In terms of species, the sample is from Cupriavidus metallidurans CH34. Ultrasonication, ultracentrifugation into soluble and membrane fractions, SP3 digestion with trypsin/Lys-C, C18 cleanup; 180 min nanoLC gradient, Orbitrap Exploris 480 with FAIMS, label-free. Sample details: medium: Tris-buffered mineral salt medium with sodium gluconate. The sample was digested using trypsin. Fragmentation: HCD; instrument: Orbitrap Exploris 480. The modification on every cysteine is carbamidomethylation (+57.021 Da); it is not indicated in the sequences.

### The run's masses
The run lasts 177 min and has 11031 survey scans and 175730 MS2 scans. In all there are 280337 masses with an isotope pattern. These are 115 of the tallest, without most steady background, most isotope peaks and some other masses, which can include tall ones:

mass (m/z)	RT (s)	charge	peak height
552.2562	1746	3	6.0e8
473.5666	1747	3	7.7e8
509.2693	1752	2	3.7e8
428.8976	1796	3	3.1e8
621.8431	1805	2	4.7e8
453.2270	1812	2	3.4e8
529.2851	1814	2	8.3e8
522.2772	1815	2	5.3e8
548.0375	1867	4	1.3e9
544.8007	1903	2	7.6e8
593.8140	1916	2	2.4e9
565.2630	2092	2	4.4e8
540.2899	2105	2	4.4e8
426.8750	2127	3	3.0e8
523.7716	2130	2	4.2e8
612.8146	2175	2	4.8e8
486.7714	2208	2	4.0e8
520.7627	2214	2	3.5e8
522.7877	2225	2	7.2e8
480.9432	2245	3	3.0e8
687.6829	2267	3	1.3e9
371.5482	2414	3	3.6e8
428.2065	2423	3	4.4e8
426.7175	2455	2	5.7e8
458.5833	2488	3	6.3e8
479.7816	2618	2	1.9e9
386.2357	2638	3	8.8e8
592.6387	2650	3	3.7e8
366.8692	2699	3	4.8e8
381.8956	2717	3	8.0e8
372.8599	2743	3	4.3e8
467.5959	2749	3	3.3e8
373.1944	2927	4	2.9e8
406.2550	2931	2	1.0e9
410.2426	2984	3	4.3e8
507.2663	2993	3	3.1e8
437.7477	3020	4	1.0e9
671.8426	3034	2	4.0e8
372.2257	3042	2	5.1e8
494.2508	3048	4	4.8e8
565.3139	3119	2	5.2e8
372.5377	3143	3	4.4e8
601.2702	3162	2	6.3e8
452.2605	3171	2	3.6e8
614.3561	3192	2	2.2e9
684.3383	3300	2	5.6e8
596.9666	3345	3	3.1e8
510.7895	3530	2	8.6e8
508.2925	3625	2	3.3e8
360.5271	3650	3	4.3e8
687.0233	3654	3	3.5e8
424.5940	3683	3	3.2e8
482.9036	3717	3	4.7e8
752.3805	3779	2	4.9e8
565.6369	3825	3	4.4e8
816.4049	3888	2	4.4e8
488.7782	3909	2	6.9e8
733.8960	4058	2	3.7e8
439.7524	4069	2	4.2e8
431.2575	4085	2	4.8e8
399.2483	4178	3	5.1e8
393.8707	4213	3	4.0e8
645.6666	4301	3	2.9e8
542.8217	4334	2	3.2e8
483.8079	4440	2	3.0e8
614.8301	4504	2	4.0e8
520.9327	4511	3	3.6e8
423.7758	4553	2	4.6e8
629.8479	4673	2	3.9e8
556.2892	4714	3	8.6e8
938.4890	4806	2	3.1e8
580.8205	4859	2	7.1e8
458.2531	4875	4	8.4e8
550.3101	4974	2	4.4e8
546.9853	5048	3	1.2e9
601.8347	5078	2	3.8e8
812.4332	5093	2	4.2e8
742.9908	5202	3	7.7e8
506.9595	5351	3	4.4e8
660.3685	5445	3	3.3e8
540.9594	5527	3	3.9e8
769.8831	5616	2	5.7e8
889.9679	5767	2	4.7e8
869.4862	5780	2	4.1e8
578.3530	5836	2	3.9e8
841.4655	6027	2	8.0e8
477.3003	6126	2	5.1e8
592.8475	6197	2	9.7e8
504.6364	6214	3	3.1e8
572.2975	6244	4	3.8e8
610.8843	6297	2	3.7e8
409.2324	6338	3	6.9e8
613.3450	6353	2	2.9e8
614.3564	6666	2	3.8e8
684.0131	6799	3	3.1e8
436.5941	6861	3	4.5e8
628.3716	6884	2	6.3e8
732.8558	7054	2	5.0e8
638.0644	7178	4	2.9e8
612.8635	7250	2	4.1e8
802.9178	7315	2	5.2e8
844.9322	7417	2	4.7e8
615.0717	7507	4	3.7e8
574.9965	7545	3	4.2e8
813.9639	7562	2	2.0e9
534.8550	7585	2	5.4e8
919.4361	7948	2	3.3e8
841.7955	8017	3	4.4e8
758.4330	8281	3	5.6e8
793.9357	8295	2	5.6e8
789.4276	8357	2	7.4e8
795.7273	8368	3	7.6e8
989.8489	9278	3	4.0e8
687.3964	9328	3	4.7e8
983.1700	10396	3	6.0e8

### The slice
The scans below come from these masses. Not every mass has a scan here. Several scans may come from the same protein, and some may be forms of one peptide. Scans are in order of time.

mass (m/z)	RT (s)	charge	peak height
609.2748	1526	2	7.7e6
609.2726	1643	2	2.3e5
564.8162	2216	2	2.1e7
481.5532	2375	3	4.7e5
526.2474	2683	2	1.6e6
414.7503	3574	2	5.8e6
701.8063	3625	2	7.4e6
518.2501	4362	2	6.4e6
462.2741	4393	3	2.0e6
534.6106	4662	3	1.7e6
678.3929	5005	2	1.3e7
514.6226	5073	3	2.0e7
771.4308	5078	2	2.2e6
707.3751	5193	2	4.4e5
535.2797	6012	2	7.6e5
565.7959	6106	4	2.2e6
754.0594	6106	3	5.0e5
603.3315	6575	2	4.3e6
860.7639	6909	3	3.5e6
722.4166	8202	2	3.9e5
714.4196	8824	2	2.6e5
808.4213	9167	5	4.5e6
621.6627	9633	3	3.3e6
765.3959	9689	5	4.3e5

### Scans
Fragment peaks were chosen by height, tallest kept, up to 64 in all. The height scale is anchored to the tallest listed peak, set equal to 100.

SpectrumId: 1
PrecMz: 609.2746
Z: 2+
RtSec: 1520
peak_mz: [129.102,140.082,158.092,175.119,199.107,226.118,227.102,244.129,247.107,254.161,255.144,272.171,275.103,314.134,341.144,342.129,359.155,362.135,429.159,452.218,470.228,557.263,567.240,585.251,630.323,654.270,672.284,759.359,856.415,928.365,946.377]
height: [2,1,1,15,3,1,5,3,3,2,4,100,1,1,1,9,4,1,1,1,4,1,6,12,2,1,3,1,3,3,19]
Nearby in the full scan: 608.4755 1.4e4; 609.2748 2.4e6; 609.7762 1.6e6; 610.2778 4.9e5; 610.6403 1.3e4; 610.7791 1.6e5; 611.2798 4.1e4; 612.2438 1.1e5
Suggested sequence: (pyro)-QYSPEDKDPR (99%)
Protein: DNA topoisomerase 4 subunit A (parC, Q1LKD0)
Fragment assignments: 158.092 y1-NH3, 175.119 y1, 199.107 internal PE-CO, 227.102 internal PE, 244.129 internal DK, 247.107 a2, 254.161 y2-H2O, 255.144 y2-NH3, 272.171 y2, 275.103 b2, 314.134 internal SPE, 342.129 internal PED, 359.155 internal DKD, 362.135 b3, 429.159 internal SPED, 470.228 internal PEDK, 585.251 internal PEDKD, 630.323 y5, 759.359 y6, 856.415 y7, 928.365 b8-H2O, 946.377 b8

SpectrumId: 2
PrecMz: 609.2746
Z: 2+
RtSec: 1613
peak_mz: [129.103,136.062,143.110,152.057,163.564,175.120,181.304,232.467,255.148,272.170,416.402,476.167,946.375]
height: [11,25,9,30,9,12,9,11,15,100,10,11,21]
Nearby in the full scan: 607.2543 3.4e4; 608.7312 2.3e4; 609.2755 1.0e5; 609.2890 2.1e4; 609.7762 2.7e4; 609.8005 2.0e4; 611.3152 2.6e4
The same precursor as scan 1, but 2 min later. Recurring here: that scan's b8, y1 and y2.
Suggested sequence: (pyro)-QYSPEDKDPR (60%)
Protein: DNA topoisomerase 4 subunit A (parC, Q1LKD0), if the peptide is right
Fragment assignments: 175.120 y1, 255.148 y2-NH3, 272.170 y2, 946.375 b8

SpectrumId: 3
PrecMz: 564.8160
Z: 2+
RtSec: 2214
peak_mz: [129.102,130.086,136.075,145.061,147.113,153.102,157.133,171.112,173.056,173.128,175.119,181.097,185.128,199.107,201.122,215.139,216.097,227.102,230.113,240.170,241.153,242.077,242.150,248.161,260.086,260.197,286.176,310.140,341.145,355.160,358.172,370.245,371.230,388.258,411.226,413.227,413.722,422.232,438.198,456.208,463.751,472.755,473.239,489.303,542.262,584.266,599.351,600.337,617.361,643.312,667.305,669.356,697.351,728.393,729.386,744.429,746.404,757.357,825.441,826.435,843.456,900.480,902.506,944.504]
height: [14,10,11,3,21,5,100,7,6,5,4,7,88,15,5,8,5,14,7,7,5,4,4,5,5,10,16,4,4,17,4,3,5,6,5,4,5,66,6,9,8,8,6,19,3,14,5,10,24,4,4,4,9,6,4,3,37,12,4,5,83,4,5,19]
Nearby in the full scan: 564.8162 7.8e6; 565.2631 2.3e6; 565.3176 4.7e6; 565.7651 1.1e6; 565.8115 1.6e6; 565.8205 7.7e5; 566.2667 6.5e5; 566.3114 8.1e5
Suggested sequence: ALTPEQTQLK (99%)
Protein: DNA topoisomerase 4 subunit A (parC, Q1LKD0)
Fragment assignments: 129.102 y1-H2O, 130.086 y1-NH3, 147.113 y1, 157.133 a2, 171.112 internal TP-CO, 181.097 internal TP-H2O, 185.128 b2, 199.107 internal TP, 215.139 internal LT, 227.102 internal PE, 230.113 internal QT, 242.150 internal QL, 260.197 y2, 286.176 b3, 355.160 internal PEQ, 358.172 internal QTQ, 370.245 y3-H2O, 371.230 y3-NH3, 388.258 y3, 413.227 y7-H2O^2+, 413.722 y7-NH3^2+, 422.232 y7^2+, 456.208 internal TPEQ, 463.751 y8-H2O^2+, 472.755 y8^2+, 489.303 y4, 584.266 internal PEQTQ, 599.351 y5-H2O, 600.337 y5-NH3, 617.361 y5, 697.351 internal PEQTQL, 728.393 y6-H2O, 746.404 y6, 825.441 y7-H2O, 826.435 y7-NH3, 843.456 y7, 944.504 y8
Probable second peptide in the scan: DGSINTMYTK, charge 2, m/z 565.26; its peaks: 173.056 b2, 248.161 y2, 260.086 b3, 411.226 y3, 542.262 y4, 643.312 y5, 757.357 y6

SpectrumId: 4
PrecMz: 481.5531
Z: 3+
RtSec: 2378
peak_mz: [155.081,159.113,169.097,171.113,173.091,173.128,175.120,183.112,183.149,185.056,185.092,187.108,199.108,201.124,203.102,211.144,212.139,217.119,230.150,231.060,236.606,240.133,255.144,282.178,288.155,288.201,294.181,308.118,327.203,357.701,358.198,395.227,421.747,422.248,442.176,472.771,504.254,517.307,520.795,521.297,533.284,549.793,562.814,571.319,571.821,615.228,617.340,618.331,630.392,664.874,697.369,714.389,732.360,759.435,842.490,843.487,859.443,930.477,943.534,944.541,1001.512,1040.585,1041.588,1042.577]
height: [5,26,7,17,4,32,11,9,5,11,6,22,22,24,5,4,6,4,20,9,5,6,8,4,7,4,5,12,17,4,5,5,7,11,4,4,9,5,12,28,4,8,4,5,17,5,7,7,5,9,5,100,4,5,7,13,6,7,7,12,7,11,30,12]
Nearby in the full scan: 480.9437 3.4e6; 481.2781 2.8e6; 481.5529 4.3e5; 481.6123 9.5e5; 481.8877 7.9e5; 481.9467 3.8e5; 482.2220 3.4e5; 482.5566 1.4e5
Suggested sequence: (pyro)-QGHGHDASQFTFK (90%)
Protein: DNA topoisomerase 4 subunit A (parC, Q1LKD0)
Fragment assignments: 294.181 y2, 308.118 b6^2+, 395.227 y3, 442.176 b9-H2O^2+, 615.228 b6
Probable second peptide in the scan: ISVTPTKPLSNQR, charge 3, m/z 480.94; its peaks: 175.120 y1, 201.124 b2, 504.254 y4, 617.340 y5, 714.389 y6, 842.490 y7, 943.534 y8, 1040.585 y9

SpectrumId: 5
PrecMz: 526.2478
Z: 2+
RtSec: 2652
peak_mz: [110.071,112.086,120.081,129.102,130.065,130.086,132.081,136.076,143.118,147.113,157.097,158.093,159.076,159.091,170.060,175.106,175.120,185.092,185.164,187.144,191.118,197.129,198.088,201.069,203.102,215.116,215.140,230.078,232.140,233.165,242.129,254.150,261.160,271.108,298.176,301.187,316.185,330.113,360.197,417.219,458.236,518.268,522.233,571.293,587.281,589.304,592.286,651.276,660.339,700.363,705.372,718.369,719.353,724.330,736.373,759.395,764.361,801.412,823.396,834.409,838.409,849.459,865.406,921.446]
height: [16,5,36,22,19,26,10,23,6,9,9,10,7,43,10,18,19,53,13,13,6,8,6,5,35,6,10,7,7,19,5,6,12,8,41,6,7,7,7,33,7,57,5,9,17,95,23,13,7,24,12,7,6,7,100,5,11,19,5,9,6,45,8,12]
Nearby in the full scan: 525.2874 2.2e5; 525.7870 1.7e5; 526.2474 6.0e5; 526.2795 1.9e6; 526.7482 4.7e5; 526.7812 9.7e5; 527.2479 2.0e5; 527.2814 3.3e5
Suggested sequence: WTIEEM(ox)AR (90%)
Protein: DNA topoisomerase 4 subunit A (parC, Q1LKD0)
Fragment assignments: 112.086 imm R-NH3, 158.093 y1-NH3, 159.091 imm W, 175.120 y1, 458.236 y4-CH4SO, 522.233 y4, 587.281 y5-CH4SO, 651.276 y5, 700.363 y6-CH4SO, 764.361 y6, 801.412 y7-CH4SO, 865.406 y7
Probable second peptide in the scan: TTLFATGGAGR, charge 2, m/z 526.28; its peaks: 203.102 b2, 232.140 y2, 316.185 b3, 360.197 y4, 417.219 y5, 518.268 y6, 589.304 y7, 736.373 y8, 849.459 y9

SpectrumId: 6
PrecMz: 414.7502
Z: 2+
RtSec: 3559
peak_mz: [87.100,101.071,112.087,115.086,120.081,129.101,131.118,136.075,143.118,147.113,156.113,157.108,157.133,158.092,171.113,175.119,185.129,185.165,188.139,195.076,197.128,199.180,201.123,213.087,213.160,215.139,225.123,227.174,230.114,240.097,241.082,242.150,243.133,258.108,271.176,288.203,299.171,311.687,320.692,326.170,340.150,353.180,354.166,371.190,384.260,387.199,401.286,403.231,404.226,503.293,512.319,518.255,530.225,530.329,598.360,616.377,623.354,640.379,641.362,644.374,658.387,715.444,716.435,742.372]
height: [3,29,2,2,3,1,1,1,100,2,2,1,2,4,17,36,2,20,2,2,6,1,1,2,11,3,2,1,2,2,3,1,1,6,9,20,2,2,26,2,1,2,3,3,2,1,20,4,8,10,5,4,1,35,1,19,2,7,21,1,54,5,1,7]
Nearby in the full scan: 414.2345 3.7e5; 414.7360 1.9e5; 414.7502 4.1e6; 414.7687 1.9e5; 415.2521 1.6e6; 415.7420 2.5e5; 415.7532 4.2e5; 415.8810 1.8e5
Suggested sequence: GLQEILR (90%)
Protein: DNA topoisomerase 4 subunit A (parC, Q1LKD0)
Fragment assignments: 101.071 imm Q, 112.087 imm R-NH3, 143.118 a2, 157.108 y1-H2O, 158.092 y1-NH3, 171.113 b2, 175.119 y1, 199.180 internal IL-CO, 215.139 internal EI-CO, 225.123 internal EI-H2O, 227.174 internal IL, 230.114 internal QE-CO, 240.097 internal QE-H2O, 242.150 internal LQ, 243.133 internal EI, 258.108 internal QE, 271.176 a3, 288.203 y2, 299.171 b3, 320.692 y5-H2O^2+, 353.180 internal LQE-H2O, 371.190 internal LQE, 384.260 y3-NH3, 401.286 y3, 512.319 y4-H2O, 530.329 y4, 640.379 y5-H2O, 641.362 y5-NH3, 658.387 y5

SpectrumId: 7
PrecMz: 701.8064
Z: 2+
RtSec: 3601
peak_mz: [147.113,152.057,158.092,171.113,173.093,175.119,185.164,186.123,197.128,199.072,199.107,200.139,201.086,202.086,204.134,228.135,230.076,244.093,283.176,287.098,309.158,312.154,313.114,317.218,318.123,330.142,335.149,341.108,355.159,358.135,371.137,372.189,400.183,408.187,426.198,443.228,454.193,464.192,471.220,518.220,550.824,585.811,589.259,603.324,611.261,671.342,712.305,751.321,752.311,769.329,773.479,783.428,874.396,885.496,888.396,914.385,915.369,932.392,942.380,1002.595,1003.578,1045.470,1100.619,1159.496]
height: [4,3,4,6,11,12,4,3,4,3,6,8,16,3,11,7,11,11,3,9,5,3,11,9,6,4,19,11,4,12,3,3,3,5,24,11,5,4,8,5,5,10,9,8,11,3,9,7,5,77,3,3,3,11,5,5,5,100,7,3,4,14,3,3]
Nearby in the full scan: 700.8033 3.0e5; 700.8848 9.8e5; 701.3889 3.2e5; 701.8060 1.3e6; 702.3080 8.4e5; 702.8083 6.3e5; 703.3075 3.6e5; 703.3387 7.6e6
Suggested sequence: AGDNLYGTFECR (99%)
Protein: DNA topoisomerase 4 subunit A (parC, Q1LKD0)
Fragment assignments: 158.092 y1-NH3, 175.119 y1, 200.139 internal NL-CO, 228.135 internal NL, 230.076 internal DN, 244.093 b3, 287.098 internal GDN, 318.123 y2-NH3, 330.142 a4, 335.149 y2, 341.108 b4-NH3, 358.135 b4, 400.183 internal GDNL, 443.228 a5, 454.193 b5-NH3, 464.192 y3, 471.220 b5, 611.261 y4, 712.305 y5, 751.321 y6-H2O, 752.311 y6-NH3, 769.329 y6, 914.385 y7-H2O, 915.369 y7-NH3, 932.392 y7, 1045.470 y8

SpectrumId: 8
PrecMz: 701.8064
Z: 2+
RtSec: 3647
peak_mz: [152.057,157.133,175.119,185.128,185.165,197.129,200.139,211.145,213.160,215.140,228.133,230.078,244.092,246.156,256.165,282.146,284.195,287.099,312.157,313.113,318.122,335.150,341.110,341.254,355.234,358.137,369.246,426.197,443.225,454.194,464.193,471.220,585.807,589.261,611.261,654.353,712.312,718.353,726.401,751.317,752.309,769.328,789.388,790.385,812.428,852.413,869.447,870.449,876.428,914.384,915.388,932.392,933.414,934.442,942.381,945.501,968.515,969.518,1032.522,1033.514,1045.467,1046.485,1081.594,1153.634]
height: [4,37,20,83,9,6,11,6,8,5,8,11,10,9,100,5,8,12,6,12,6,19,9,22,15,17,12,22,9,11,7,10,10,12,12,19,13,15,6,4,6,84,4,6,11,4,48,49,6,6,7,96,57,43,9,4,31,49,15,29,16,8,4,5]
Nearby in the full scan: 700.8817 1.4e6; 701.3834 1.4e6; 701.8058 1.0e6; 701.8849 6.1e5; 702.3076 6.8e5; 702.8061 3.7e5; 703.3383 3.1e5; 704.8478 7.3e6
The same precursor as scan 7. The peaks in common include that scan's y1, y2, y3, y4, y5, y6, y7 and y8.
Suggested sequence: AGDNLYGTFECR (99%)
Protein: DNA topoisomerase 4 subunit A (parC, Q1LKD0)
Fragment assignments: 175.119 y1, 244.092 b3, 287.099 internal GDN, 318.122 y2-NH3, 335.150 y2, 341.110 b4-NH3, 358.137 b4, 443.225 a5, 454.194 b5-NH3, 464.193 y3, 471.220 b5, 611.261 y4, 712.312 y5, 751.317 y6-H2O, 752.309 y6-NH3, 769.328 y6, 914.384 y7-H2O, 932.392 y7, 1045.467 y8
Probable second peptide in the scan: IAAIVGSAPVM(ox)EAR, charge 2, m/z 700.88; its peaks: 185.128 b2, 246.156 y2, 256.165 b3, 718.353 y6, 789.388 y7, 876.428 y8

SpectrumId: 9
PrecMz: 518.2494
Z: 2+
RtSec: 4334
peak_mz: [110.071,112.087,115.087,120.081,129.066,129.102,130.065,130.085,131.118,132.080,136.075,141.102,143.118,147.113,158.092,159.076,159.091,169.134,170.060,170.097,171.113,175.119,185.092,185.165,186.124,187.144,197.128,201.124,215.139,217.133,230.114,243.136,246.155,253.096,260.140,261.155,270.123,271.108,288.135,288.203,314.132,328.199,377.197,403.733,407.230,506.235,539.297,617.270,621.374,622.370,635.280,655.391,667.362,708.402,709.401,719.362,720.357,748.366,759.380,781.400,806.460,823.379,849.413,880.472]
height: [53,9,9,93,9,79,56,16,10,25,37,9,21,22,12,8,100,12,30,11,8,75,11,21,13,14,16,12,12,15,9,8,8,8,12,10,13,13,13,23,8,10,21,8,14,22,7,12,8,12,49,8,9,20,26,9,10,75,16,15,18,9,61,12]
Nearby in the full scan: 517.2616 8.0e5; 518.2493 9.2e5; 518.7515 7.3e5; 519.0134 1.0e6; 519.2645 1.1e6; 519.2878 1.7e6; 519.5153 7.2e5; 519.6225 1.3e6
Relative to scan 5, this peptide measures about 16.00 Da lighter. Recurring here: that scan's y1. Shifted by that mass: that scan's y4 to 506.235, y5 to 635.280, y6 to 748.366, y7 to 849.413.
Suggested sequence: WTIEEMAR (99%)
Protein: DNA topoisomerase 4 subunit A (parC, Q1LKD0)
Fragment assignments: 112.087 imm R-NH3, 158.092 y1-NH3, 159.091 imm W, 175.119 y1, 246.155 y2, 260.140 a2, 270.123 b2-H2O, 288.135 b2, 377.197 y3, 506.235 y4, 617.270 y5-H2O, 635.280 y5, 748.366 y6, 849.413 y7

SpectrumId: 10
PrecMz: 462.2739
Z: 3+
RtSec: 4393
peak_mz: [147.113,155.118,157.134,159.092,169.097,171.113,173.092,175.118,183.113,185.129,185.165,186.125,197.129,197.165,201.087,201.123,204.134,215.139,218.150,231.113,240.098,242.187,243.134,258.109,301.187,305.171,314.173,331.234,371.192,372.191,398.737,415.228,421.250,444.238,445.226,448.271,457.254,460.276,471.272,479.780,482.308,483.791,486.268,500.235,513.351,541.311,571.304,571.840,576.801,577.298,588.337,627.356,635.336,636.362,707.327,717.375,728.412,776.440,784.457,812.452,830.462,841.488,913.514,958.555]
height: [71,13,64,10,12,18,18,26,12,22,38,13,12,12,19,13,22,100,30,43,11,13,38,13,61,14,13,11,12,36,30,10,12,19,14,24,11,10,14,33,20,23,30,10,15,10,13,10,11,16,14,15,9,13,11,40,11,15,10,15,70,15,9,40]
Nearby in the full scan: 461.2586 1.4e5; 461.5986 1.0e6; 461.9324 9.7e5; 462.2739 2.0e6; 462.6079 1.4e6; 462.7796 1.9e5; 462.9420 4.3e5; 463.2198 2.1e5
Suggested sequence: LEAIKIEQELAK (99%)
Protein: DNA topoisomerase 4 subunit A (parC, Q1LKD0)
Fragment assignments: 147.113 y1, 201.123 y2-NH3, 215.139 a2, 218.150 y2, 243.134 b2, 314.173 b3, 331.234 y3, 371.192 internal IEQ, 460.276 y4, 471.272 y8-NH3^2+, 479.780 y8^2+, 500.235 internal IEQE, 571.304 y5-NH3, 571.840 y10^2+, 588.337 y5, 627.356 y11-H2O^2+, 636.362 y11^2+, 717.375 y6, 812.452 y7-H2O, 830.462 y7, 958.555 y8

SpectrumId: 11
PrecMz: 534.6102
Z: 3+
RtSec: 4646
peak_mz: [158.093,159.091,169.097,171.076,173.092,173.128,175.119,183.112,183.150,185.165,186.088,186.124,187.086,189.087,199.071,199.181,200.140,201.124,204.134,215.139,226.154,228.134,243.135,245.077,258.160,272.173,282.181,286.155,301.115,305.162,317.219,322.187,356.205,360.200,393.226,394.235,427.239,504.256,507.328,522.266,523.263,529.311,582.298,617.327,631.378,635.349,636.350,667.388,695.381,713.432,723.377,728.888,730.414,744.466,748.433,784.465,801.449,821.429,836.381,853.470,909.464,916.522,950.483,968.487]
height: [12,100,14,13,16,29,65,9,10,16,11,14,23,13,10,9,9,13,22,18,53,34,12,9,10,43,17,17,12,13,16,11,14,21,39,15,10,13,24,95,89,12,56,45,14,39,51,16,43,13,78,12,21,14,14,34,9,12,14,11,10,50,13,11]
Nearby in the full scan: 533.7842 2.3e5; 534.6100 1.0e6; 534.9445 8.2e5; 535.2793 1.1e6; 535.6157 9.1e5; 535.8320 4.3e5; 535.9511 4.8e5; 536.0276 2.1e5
Suggested sequence: ESDEPKPALIEAFR (99%)
Protein: DNA topoisomerase 4 subunit A (parC, Q1LKD0)
Fragment assignments: 158.093 y1-NH3, 175.119 y1, 189.087 a2, 199.071 b2-H2O, 282.181 internal PAL, 305.162 y2-NH3, 322.187 y2, 393.226 y3, 504.256 y4-H2O, 507.328 internal PKPAL, 522.266 y4, 635.349 y5, 748.433 y6, 836.381 b8-H2O, 916.522 y8
Probable second peptide in the scan: AQRPELWSLYNAR, charge 3, m/z 535.28; its peaks: 356.205 b3, 360.200 y3, 523.263 y4, 582.298 b5, 636.350 y5, 695.381 b6, 723.377 y6, 968.487 b8

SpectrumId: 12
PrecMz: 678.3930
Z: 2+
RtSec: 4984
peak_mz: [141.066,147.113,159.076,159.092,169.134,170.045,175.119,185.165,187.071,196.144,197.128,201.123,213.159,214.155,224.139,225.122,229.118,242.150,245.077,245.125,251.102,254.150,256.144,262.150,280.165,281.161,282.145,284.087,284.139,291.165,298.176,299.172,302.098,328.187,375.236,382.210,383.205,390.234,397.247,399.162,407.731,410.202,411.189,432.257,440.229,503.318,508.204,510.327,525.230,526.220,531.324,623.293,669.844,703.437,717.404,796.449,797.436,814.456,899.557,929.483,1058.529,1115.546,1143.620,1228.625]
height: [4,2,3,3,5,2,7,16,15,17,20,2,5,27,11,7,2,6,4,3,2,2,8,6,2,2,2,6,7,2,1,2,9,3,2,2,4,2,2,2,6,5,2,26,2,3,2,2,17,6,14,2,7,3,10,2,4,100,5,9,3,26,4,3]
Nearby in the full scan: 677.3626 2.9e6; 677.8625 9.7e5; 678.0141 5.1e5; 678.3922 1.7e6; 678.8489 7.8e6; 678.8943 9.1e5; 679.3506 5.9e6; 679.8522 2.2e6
Suggested sequence: VIDEPVTVIVSGK (90%)
Protein: DNA topoisomerase 4 subunit A (parC, Q1LKD0)
Fragment assignments: 147.113 y1, 185.165 a2, 213.159 b2, 291.165 y3, 328.187 b3, 390.234 y4, 503.318 y5, 703.437 y7, 899.557 y9, 1143.620 y11
Probable second peptide in the scan: QLGEDPWVGISR, charge 2, m/z 678.85; its peaks: 175.119 y1, 242.150 b2, 262.150 y2, 299.172 b3, 375.236 y3, 432.257 y4, 531.324 y5, 717.404 y6, 814.456 y7, 929.483 y8, 1058.529 y9, 1115.546 y10, 1228.625 y11

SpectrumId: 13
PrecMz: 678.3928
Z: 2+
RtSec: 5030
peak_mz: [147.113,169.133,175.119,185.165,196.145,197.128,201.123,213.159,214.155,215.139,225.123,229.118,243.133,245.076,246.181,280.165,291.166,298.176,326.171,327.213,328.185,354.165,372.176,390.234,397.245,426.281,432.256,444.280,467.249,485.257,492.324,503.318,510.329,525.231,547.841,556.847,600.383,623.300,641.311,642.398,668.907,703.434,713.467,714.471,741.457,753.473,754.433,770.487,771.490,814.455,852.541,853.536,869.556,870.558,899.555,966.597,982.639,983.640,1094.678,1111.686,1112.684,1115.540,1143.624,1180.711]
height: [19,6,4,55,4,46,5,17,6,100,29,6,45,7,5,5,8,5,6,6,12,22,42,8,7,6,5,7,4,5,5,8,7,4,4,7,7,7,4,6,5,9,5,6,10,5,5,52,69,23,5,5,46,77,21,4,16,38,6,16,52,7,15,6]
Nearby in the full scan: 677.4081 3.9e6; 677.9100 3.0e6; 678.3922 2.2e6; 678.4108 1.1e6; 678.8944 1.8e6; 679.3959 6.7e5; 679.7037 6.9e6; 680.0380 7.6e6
The same precursor as scan 12. Recurring here: scan 12's b3, y1, y3, y4, y5, y7, y9 and y11.
Suggested sequence: VIDEPVTVIVSGK (99%)
Protein: DNA topoisomerase 4 subunit A (parC, Q1LKD0)
Fragment assignments: 147.113 y1, 185.165 a2, 213.159 b2, 291.166 y3, 328.185 b3, 390.234 y4, 503.318 y5, 703.434 y7, 899.555 y9, 1143.624 y11

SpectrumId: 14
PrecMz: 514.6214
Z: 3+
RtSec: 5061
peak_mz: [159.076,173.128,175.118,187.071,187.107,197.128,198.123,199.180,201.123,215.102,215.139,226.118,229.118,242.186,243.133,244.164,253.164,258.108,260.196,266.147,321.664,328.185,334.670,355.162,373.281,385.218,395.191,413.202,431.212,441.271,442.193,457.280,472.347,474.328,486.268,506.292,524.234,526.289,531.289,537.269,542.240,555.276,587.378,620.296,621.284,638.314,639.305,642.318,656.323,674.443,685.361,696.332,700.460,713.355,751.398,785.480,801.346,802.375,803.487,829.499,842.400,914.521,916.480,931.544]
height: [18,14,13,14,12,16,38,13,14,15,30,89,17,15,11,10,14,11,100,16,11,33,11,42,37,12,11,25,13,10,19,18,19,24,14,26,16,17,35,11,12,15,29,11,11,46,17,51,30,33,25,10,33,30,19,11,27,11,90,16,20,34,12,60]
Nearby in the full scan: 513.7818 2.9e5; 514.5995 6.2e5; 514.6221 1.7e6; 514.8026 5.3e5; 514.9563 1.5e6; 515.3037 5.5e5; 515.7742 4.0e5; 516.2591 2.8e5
Suggested sequence: LRDEQAELDVLLK (99%)
Protein: DNA topoisomerase 4 subunit A (parC, Q1LKD0)
Fragment assignments: 242.186 y2-H2O, 253.164 b2-NH3, 260.196 y2, 321.664 b5^2+, 328.185 internal LDV, 373.281 y3, 385.218 b3, 441.271 internal LDVL, 472.347 y4, 506.292 y9-NH3^2+, 587.378 y5, 642.318 b5, 685.361 a6, 696.332 b6-NH3, 700.460 y6, 713.355 b6, 829.499 y7, 842.400 b7

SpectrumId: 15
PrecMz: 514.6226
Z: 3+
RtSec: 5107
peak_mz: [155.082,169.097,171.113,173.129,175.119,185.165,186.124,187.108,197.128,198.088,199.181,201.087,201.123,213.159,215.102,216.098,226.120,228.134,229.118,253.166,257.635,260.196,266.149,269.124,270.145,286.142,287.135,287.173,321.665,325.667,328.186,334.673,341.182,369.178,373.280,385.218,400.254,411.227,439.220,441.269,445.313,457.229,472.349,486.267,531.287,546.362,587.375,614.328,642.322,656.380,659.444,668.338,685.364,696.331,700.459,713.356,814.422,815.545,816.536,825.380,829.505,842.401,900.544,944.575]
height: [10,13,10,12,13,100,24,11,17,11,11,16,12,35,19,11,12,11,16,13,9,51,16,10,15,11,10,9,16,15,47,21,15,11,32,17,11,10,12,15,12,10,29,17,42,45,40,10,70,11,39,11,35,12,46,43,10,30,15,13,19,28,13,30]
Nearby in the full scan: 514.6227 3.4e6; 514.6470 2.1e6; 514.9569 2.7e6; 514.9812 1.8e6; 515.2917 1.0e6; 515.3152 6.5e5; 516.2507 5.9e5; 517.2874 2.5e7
The same precursor as scan 14. Recurring here: that scan's b6, b7, y2, y3, y4, y5, y6 and y7.
Suggested sequence: LRDEQAELDVLLK (99%)
Protein: DNA topoisomerase 4 subunit A (parC, Q1LKD0)
Fragment assignments: 253.166 b2-NH3, 257.635 b4^2+, 260.196 y2, 321.665 b5^2+, 328.186 internal LDV, 373.280 y3, 385.218 b3, 441.269 internal LDVL, 457.229 internal ELDV, 472.349 y4, 587.375 y5, 614.328 a5, 642.322 b5, 685.364 a6, 696.331 b6-NH3, 700.459 y6, 713.356 b6, 825.380 b7-NH3, 829.505 y7, 842.401 b7, 900.544 y8

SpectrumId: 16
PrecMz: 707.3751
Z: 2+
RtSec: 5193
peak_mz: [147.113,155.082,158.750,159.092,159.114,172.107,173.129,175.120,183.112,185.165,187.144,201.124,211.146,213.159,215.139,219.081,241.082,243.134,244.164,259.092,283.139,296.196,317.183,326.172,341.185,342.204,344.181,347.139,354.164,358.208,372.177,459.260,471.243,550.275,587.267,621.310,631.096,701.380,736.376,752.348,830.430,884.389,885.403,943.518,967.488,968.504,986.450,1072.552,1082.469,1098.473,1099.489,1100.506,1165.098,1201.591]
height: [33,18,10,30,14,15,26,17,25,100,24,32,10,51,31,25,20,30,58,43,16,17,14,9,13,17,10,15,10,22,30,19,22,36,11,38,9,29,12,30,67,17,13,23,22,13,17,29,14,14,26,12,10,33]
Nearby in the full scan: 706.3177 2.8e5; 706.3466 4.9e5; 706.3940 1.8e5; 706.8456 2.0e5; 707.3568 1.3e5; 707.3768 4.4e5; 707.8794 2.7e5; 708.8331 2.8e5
Suggested sequence: VLEEIEEITNPK (99%)
Protein: DNA topoisomerase 4 subunit A (parC, Q1LKD0)
Fragment assignments: 147.113 y1, 185.165 a2, 213.159 b2, 244.164 y2, 326.172 internal EIT-H2O, 341.185 y3-NH3, 342.204 b3, 344.181 internal EIT, 354.164 internal LEE-H2O, 358.208 y3, 372.177 internal LEE, 459.260 y4, 471.243 b4, 701.380 y6, 830.430 y7, 943.518 y8, 1072.552 y9, 1201.591 y10

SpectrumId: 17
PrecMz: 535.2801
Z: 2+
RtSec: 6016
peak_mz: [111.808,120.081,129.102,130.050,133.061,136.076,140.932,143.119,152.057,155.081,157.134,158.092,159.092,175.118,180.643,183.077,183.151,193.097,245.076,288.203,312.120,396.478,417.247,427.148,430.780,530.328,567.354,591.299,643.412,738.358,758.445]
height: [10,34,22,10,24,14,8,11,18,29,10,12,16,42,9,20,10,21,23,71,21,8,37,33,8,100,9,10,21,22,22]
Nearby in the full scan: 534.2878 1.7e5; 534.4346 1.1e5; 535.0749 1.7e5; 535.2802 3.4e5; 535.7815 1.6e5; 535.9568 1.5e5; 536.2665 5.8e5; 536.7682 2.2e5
Suggested sequence: (pyro)-QAEDILEIR (99%)
Protein: DNA topoisomerase 4 subunit A (parC, Q1LKD0)
Fragment assignments: 155.081 a2, 158.092 y1-NH3, 175.118 y1, 183.077 b2, 245.076 internal ED, 288.203 y2, 312.120 b3, 417.247 y3, 427.148 b4, 530.328 y4, 643.412 y5, 758.445 y6

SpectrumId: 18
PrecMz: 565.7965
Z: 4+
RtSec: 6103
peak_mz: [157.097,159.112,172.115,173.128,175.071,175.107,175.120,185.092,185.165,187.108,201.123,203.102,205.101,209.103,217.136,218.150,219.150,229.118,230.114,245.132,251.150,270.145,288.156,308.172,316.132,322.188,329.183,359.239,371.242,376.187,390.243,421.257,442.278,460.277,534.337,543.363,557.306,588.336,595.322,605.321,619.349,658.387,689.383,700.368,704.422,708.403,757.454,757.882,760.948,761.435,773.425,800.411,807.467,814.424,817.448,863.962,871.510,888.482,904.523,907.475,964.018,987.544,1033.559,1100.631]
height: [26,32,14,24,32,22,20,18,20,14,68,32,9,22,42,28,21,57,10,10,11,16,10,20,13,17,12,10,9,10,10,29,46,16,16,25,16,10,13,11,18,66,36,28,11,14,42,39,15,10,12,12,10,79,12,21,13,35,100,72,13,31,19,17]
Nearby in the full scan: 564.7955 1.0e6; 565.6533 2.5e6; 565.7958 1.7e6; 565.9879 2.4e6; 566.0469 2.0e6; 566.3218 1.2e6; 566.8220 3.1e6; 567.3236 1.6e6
Suggested sequence: TTMLSVLDAVRDESGKDAPVR (99%)
Protein: DNA topoisomerase 4 subunit A (parC, Q1LKD0)
Fragment assignments: 175.107 a2, 175.120 y1, 185.092 b2-H2O, 203.102 b2, 316.132 b3-H2O, 371.242 y3, 442.278 y4, 557.306 y5, 605.321 y17^3+, 700.368 y13^2+, 757.882 y14^2+, 814.424 y15^2+, 863.962 y16^2+, 907.475 y17^2+, 964.018 y18^2+
Probable second peptide in the scan: SSLVAHLVAQTQLEAK, charge 3, m/z 565.65; its peaks: 175.071 b2, 218.150 y2, 288.156 b3, 460.277 y4, 588.336 y5, 595.322 b6, 689.383 y6, 708.403 b7, 817.448 y7, 888.482 y8, 987.544 y9, 1100.631 y10

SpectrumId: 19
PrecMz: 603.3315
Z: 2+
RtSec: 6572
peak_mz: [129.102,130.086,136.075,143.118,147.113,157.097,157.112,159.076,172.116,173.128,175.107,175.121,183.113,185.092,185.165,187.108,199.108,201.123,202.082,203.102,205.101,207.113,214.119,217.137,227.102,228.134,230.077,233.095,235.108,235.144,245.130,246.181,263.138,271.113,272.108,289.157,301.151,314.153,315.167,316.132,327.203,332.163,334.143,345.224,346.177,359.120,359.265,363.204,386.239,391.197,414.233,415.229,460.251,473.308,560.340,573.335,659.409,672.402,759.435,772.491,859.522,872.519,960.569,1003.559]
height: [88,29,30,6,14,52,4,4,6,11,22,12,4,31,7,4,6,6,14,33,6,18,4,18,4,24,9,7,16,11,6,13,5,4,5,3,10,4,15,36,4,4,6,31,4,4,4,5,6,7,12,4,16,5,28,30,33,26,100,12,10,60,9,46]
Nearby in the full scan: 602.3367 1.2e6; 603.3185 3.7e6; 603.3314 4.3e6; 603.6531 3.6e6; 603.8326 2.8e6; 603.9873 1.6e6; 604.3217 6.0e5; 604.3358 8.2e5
Suggested sequence: TTMLSVLDAVR (99%)
Protein: DNA topoisomerase 4 subunit A (parC, Q1LKD0)
Fragment assignments: 173.128 internal LS-CO, 175.107 a2, 175.121 y1, 183.113 internal LS-H2O, 185.092 b2-H2O, 187.108 internal SV, 201.123 internal LS, 203.102 b2, 205.101 internal TM-CO, 217.137 internal ML-CO, 233.095 internal TM, 245.130 internal ML, 314.153 internal MLS-H2O, 316.132 b3-H2O, 332.163 internal MLS, 334.143 b3, 345.224 y3, 346.177 internal TML, 460.251 y4, 573.335 y5, 672.402 y6, 759.435 y7, 872.519 y8, 1003.559 y9

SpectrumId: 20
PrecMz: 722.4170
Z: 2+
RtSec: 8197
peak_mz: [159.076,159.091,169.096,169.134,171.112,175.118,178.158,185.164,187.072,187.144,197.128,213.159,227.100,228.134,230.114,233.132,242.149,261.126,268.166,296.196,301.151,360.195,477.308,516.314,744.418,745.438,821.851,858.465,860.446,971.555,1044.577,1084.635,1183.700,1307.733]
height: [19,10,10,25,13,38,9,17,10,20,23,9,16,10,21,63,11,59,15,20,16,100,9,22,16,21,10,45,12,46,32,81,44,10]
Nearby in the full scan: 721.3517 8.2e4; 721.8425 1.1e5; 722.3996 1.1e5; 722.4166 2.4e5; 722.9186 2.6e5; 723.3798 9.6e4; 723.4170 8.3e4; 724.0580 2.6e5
Suggested sequence: M(ox)LVLLNIDEVIR (99%)
Protein: DNA topoisomerase 4 subunit A (parC, Q1LKD0)
Fragment assignments: 175.118 y1, 185.164 internal LV-CO, 197.128 b2-CH4SO, 213.159 internal LV, 228.134 internal LN, 233.132 a2, 261.126 b2, 296.196 b3-CH4SO, 360.195 b3, 516.314 y4, 744.418 y6, 858.465 y7, 971.555 y8, 1084.635 y9, 1183.700 y10
Probable second peptide in the scan: TGAAVALDALSLWR, charge 2, m/z 722.40; its peaks: 159.076 b2, 230.114 b3, 301.151 b4, 745.438 y6, 1044.577 y9

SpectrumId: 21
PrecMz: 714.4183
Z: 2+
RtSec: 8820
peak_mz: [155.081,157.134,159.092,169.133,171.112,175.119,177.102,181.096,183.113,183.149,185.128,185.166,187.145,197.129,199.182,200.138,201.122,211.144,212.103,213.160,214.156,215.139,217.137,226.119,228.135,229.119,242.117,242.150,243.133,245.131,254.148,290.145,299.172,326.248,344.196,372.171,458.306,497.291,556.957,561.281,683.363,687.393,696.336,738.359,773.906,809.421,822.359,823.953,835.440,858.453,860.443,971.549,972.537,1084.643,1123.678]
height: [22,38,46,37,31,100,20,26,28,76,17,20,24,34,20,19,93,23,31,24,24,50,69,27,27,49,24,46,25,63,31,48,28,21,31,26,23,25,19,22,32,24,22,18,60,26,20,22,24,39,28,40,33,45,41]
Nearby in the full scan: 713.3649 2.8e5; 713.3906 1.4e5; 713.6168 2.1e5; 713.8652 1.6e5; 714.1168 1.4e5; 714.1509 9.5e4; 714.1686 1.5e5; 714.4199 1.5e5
Compared with scan 20, the neutral mass is about 16.00 Da lighter. Shared peaks include that scan's y1, y7, y8 and y9. Moved by the same mass: scan 20's b2 to 245.131, b3 to 344.196.
Suggested sequence: MLVLLNIDEVIR (90%)
Protein: DNA topoisomerase 4 subunit A (parC, Q1LKD0)
Fragment assignments: 175.119 y1, 217.137 a2, 245.131 b2, 344.196 b3, 858.453 y7, 971.549 y8, 1084.643 y9

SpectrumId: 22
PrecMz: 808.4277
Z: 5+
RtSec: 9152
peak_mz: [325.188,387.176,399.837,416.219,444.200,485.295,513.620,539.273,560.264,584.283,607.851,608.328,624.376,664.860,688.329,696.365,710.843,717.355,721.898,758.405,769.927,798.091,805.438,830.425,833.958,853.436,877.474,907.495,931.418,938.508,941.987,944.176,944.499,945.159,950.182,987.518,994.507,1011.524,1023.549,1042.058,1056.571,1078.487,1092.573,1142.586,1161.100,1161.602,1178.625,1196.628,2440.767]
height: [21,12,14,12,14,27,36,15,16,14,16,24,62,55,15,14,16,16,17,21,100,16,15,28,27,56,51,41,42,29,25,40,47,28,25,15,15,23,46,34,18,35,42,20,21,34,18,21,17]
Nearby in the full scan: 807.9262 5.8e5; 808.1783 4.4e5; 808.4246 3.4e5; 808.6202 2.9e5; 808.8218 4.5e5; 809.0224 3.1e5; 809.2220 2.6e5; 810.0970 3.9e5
Suggested sequence: SKNTEQQDFIQTLLAHTSLESGAPINLVMIGTDGRPR (90%)
Protein: DNA topoisomerase 4 subunit A (parC, Q1LKD0)
Fragment assignments: 325.188 internal PIN, 485.295 y4, 513.620 y14^3+, 560.264 b5, 664.860 y12^2+, 688.329 b6, 710.843 b12^2+, 758.405 y7, 769.927 y14^2+, 798.091 y23^3+, 805.438 y15^2+, 833.958 y16^2+, 877.474 y17^2+, 931.418 b8, 941.987 y18^2+, 987.518 y28^3+, 1042.058 y20^2+, 1078.487 b9, 1092.573 y21^2+, 1161.100 y22^2+, 1161.602 y22^2+ isotope, 1196.628 y23^2+

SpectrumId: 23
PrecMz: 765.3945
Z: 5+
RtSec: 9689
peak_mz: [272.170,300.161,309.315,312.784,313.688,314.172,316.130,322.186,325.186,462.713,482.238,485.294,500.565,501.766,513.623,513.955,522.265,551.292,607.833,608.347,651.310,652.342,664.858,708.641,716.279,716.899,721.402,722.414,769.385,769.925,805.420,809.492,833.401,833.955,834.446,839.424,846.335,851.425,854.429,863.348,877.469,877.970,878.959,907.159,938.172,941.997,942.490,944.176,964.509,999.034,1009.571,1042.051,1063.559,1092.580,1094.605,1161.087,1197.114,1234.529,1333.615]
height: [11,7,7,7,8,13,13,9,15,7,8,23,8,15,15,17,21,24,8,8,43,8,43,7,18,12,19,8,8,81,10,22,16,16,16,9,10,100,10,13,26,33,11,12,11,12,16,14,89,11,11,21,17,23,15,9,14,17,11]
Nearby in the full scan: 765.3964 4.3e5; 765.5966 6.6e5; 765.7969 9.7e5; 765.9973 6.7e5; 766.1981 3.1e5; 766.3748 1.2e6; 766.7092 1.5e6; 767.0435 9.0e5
Compared with scan 22, this peptide measures about 215.17 Da lighter. Recurring here: that scan's y14^2+, y14^3+, y16^2+, y17^2+, y18^2+, y20^2+, y21^2+ and y22^2+.
Suggested sequence: NTEQQDFIQTLLAHTSLESGAPINLVMIGTDGRPR (99%)
Protein: DNA topoisomerase 4 subunit A (parC, Q1LKD0)
Fragment assignments: 272.170 y2, 325.186 internal PIN, 485.294 y4, 501.766 y9^2+, 513.623 y14^3+, 513.955 y14^3+ isotope, 551.292 y10^2+, 607.833 y11^2+, 664.858 y12^2+, 716.279 b6, 721.402 y13^2+, 769.925 y14^2+, 833.955 y16^2+, 846.335 b7-NH3, 863.348 b7, 877.469 y17^2+, 877.970 y17^2+ isotope, 907.159 y26^3+, 941.997 y18^2+, 1042.051 y20^2+, 1092.580 y21^2+, 1161.087 y22^2+
Probable second peptide in the scan: EALWEGFSADQVLSLEEAFR, charge 3, m/z 766.37; its peaks: 314.172 b3, 322.186 y2, 522.265 y4, 651.310 y5, 851.425 y7, 964.509 y8, 1234.529 b11

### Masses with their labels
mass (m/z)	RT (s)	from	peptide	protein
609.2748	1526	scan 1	(pyro)-QYSPEDKDPR	parC
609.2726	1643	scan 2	(pyro)-QYSPEDKDPR (uncertain)	parC, if the peptide is right
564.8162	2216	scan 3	ALTPEQTQLK	parC
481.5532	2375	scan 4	(pyro)-QGHGHDASQFTFK	parC
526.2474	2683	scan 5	WTIEEM(ox)AR	parC
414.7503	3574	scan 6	GLQEILR	parC
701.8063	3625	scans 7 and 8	AGDNLYGTFECR	parC
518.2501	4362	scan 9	WTIEEMAR	parC
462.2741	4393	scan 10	LEAIKIEQELAK	parC
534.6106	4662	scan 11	ESDEPKPALIEAFR	parC
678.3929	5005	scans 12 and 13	VIDEPVTVIVSGK	parC
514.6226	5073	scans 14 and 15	LRDEQAELDVLLK	parC
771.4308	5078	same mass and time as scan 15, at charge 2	LRDEQAELDVLLK	parC
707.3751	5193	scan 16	VLEEIEEITNPK	parC
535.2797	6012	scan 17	(pyro)-QAEDILEIR	parC
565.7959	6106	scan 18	TTMLSVLDAVRDESGKDAPVR	parC
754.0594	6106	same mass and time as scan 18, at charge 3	TTMLSVLDAVRDESGKDAPVR	parC
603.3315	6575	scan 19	TTMLSVLDAVR	parC
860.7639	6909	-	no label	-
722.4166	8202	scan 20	M(ox)LVLLNIDEVIR	parC
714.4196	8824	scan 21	MLVLLNIDEVIR	parC
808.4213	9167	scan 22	SKNTEQQDFIQTLLAHTSLESGAPINLVMIGTDGRPR	parC
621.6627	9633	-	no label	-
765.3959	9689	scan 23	NTEQQDFIQTLLAHTSLESGAPINLVMIGTDGRPR	parC

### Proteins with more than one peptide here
- Scans 1, 3, 4, 5, 6, 7, 8, 9, 10, 11, 12, 13, 14, 15, 16, 17, 18, 19, 20, 21, 22 and 23: 17 peptides of DNA topoisomerase 4 subunit A (parC, Q1LKD0). These scans cover residues 253-260, 279-290, 297-327, 334-370, 373-379, 411-422, 426-439, 444-452, 459-483, 502-511, 527-539 and 546-570 of its 776 residues. Scan 2 may belong here too.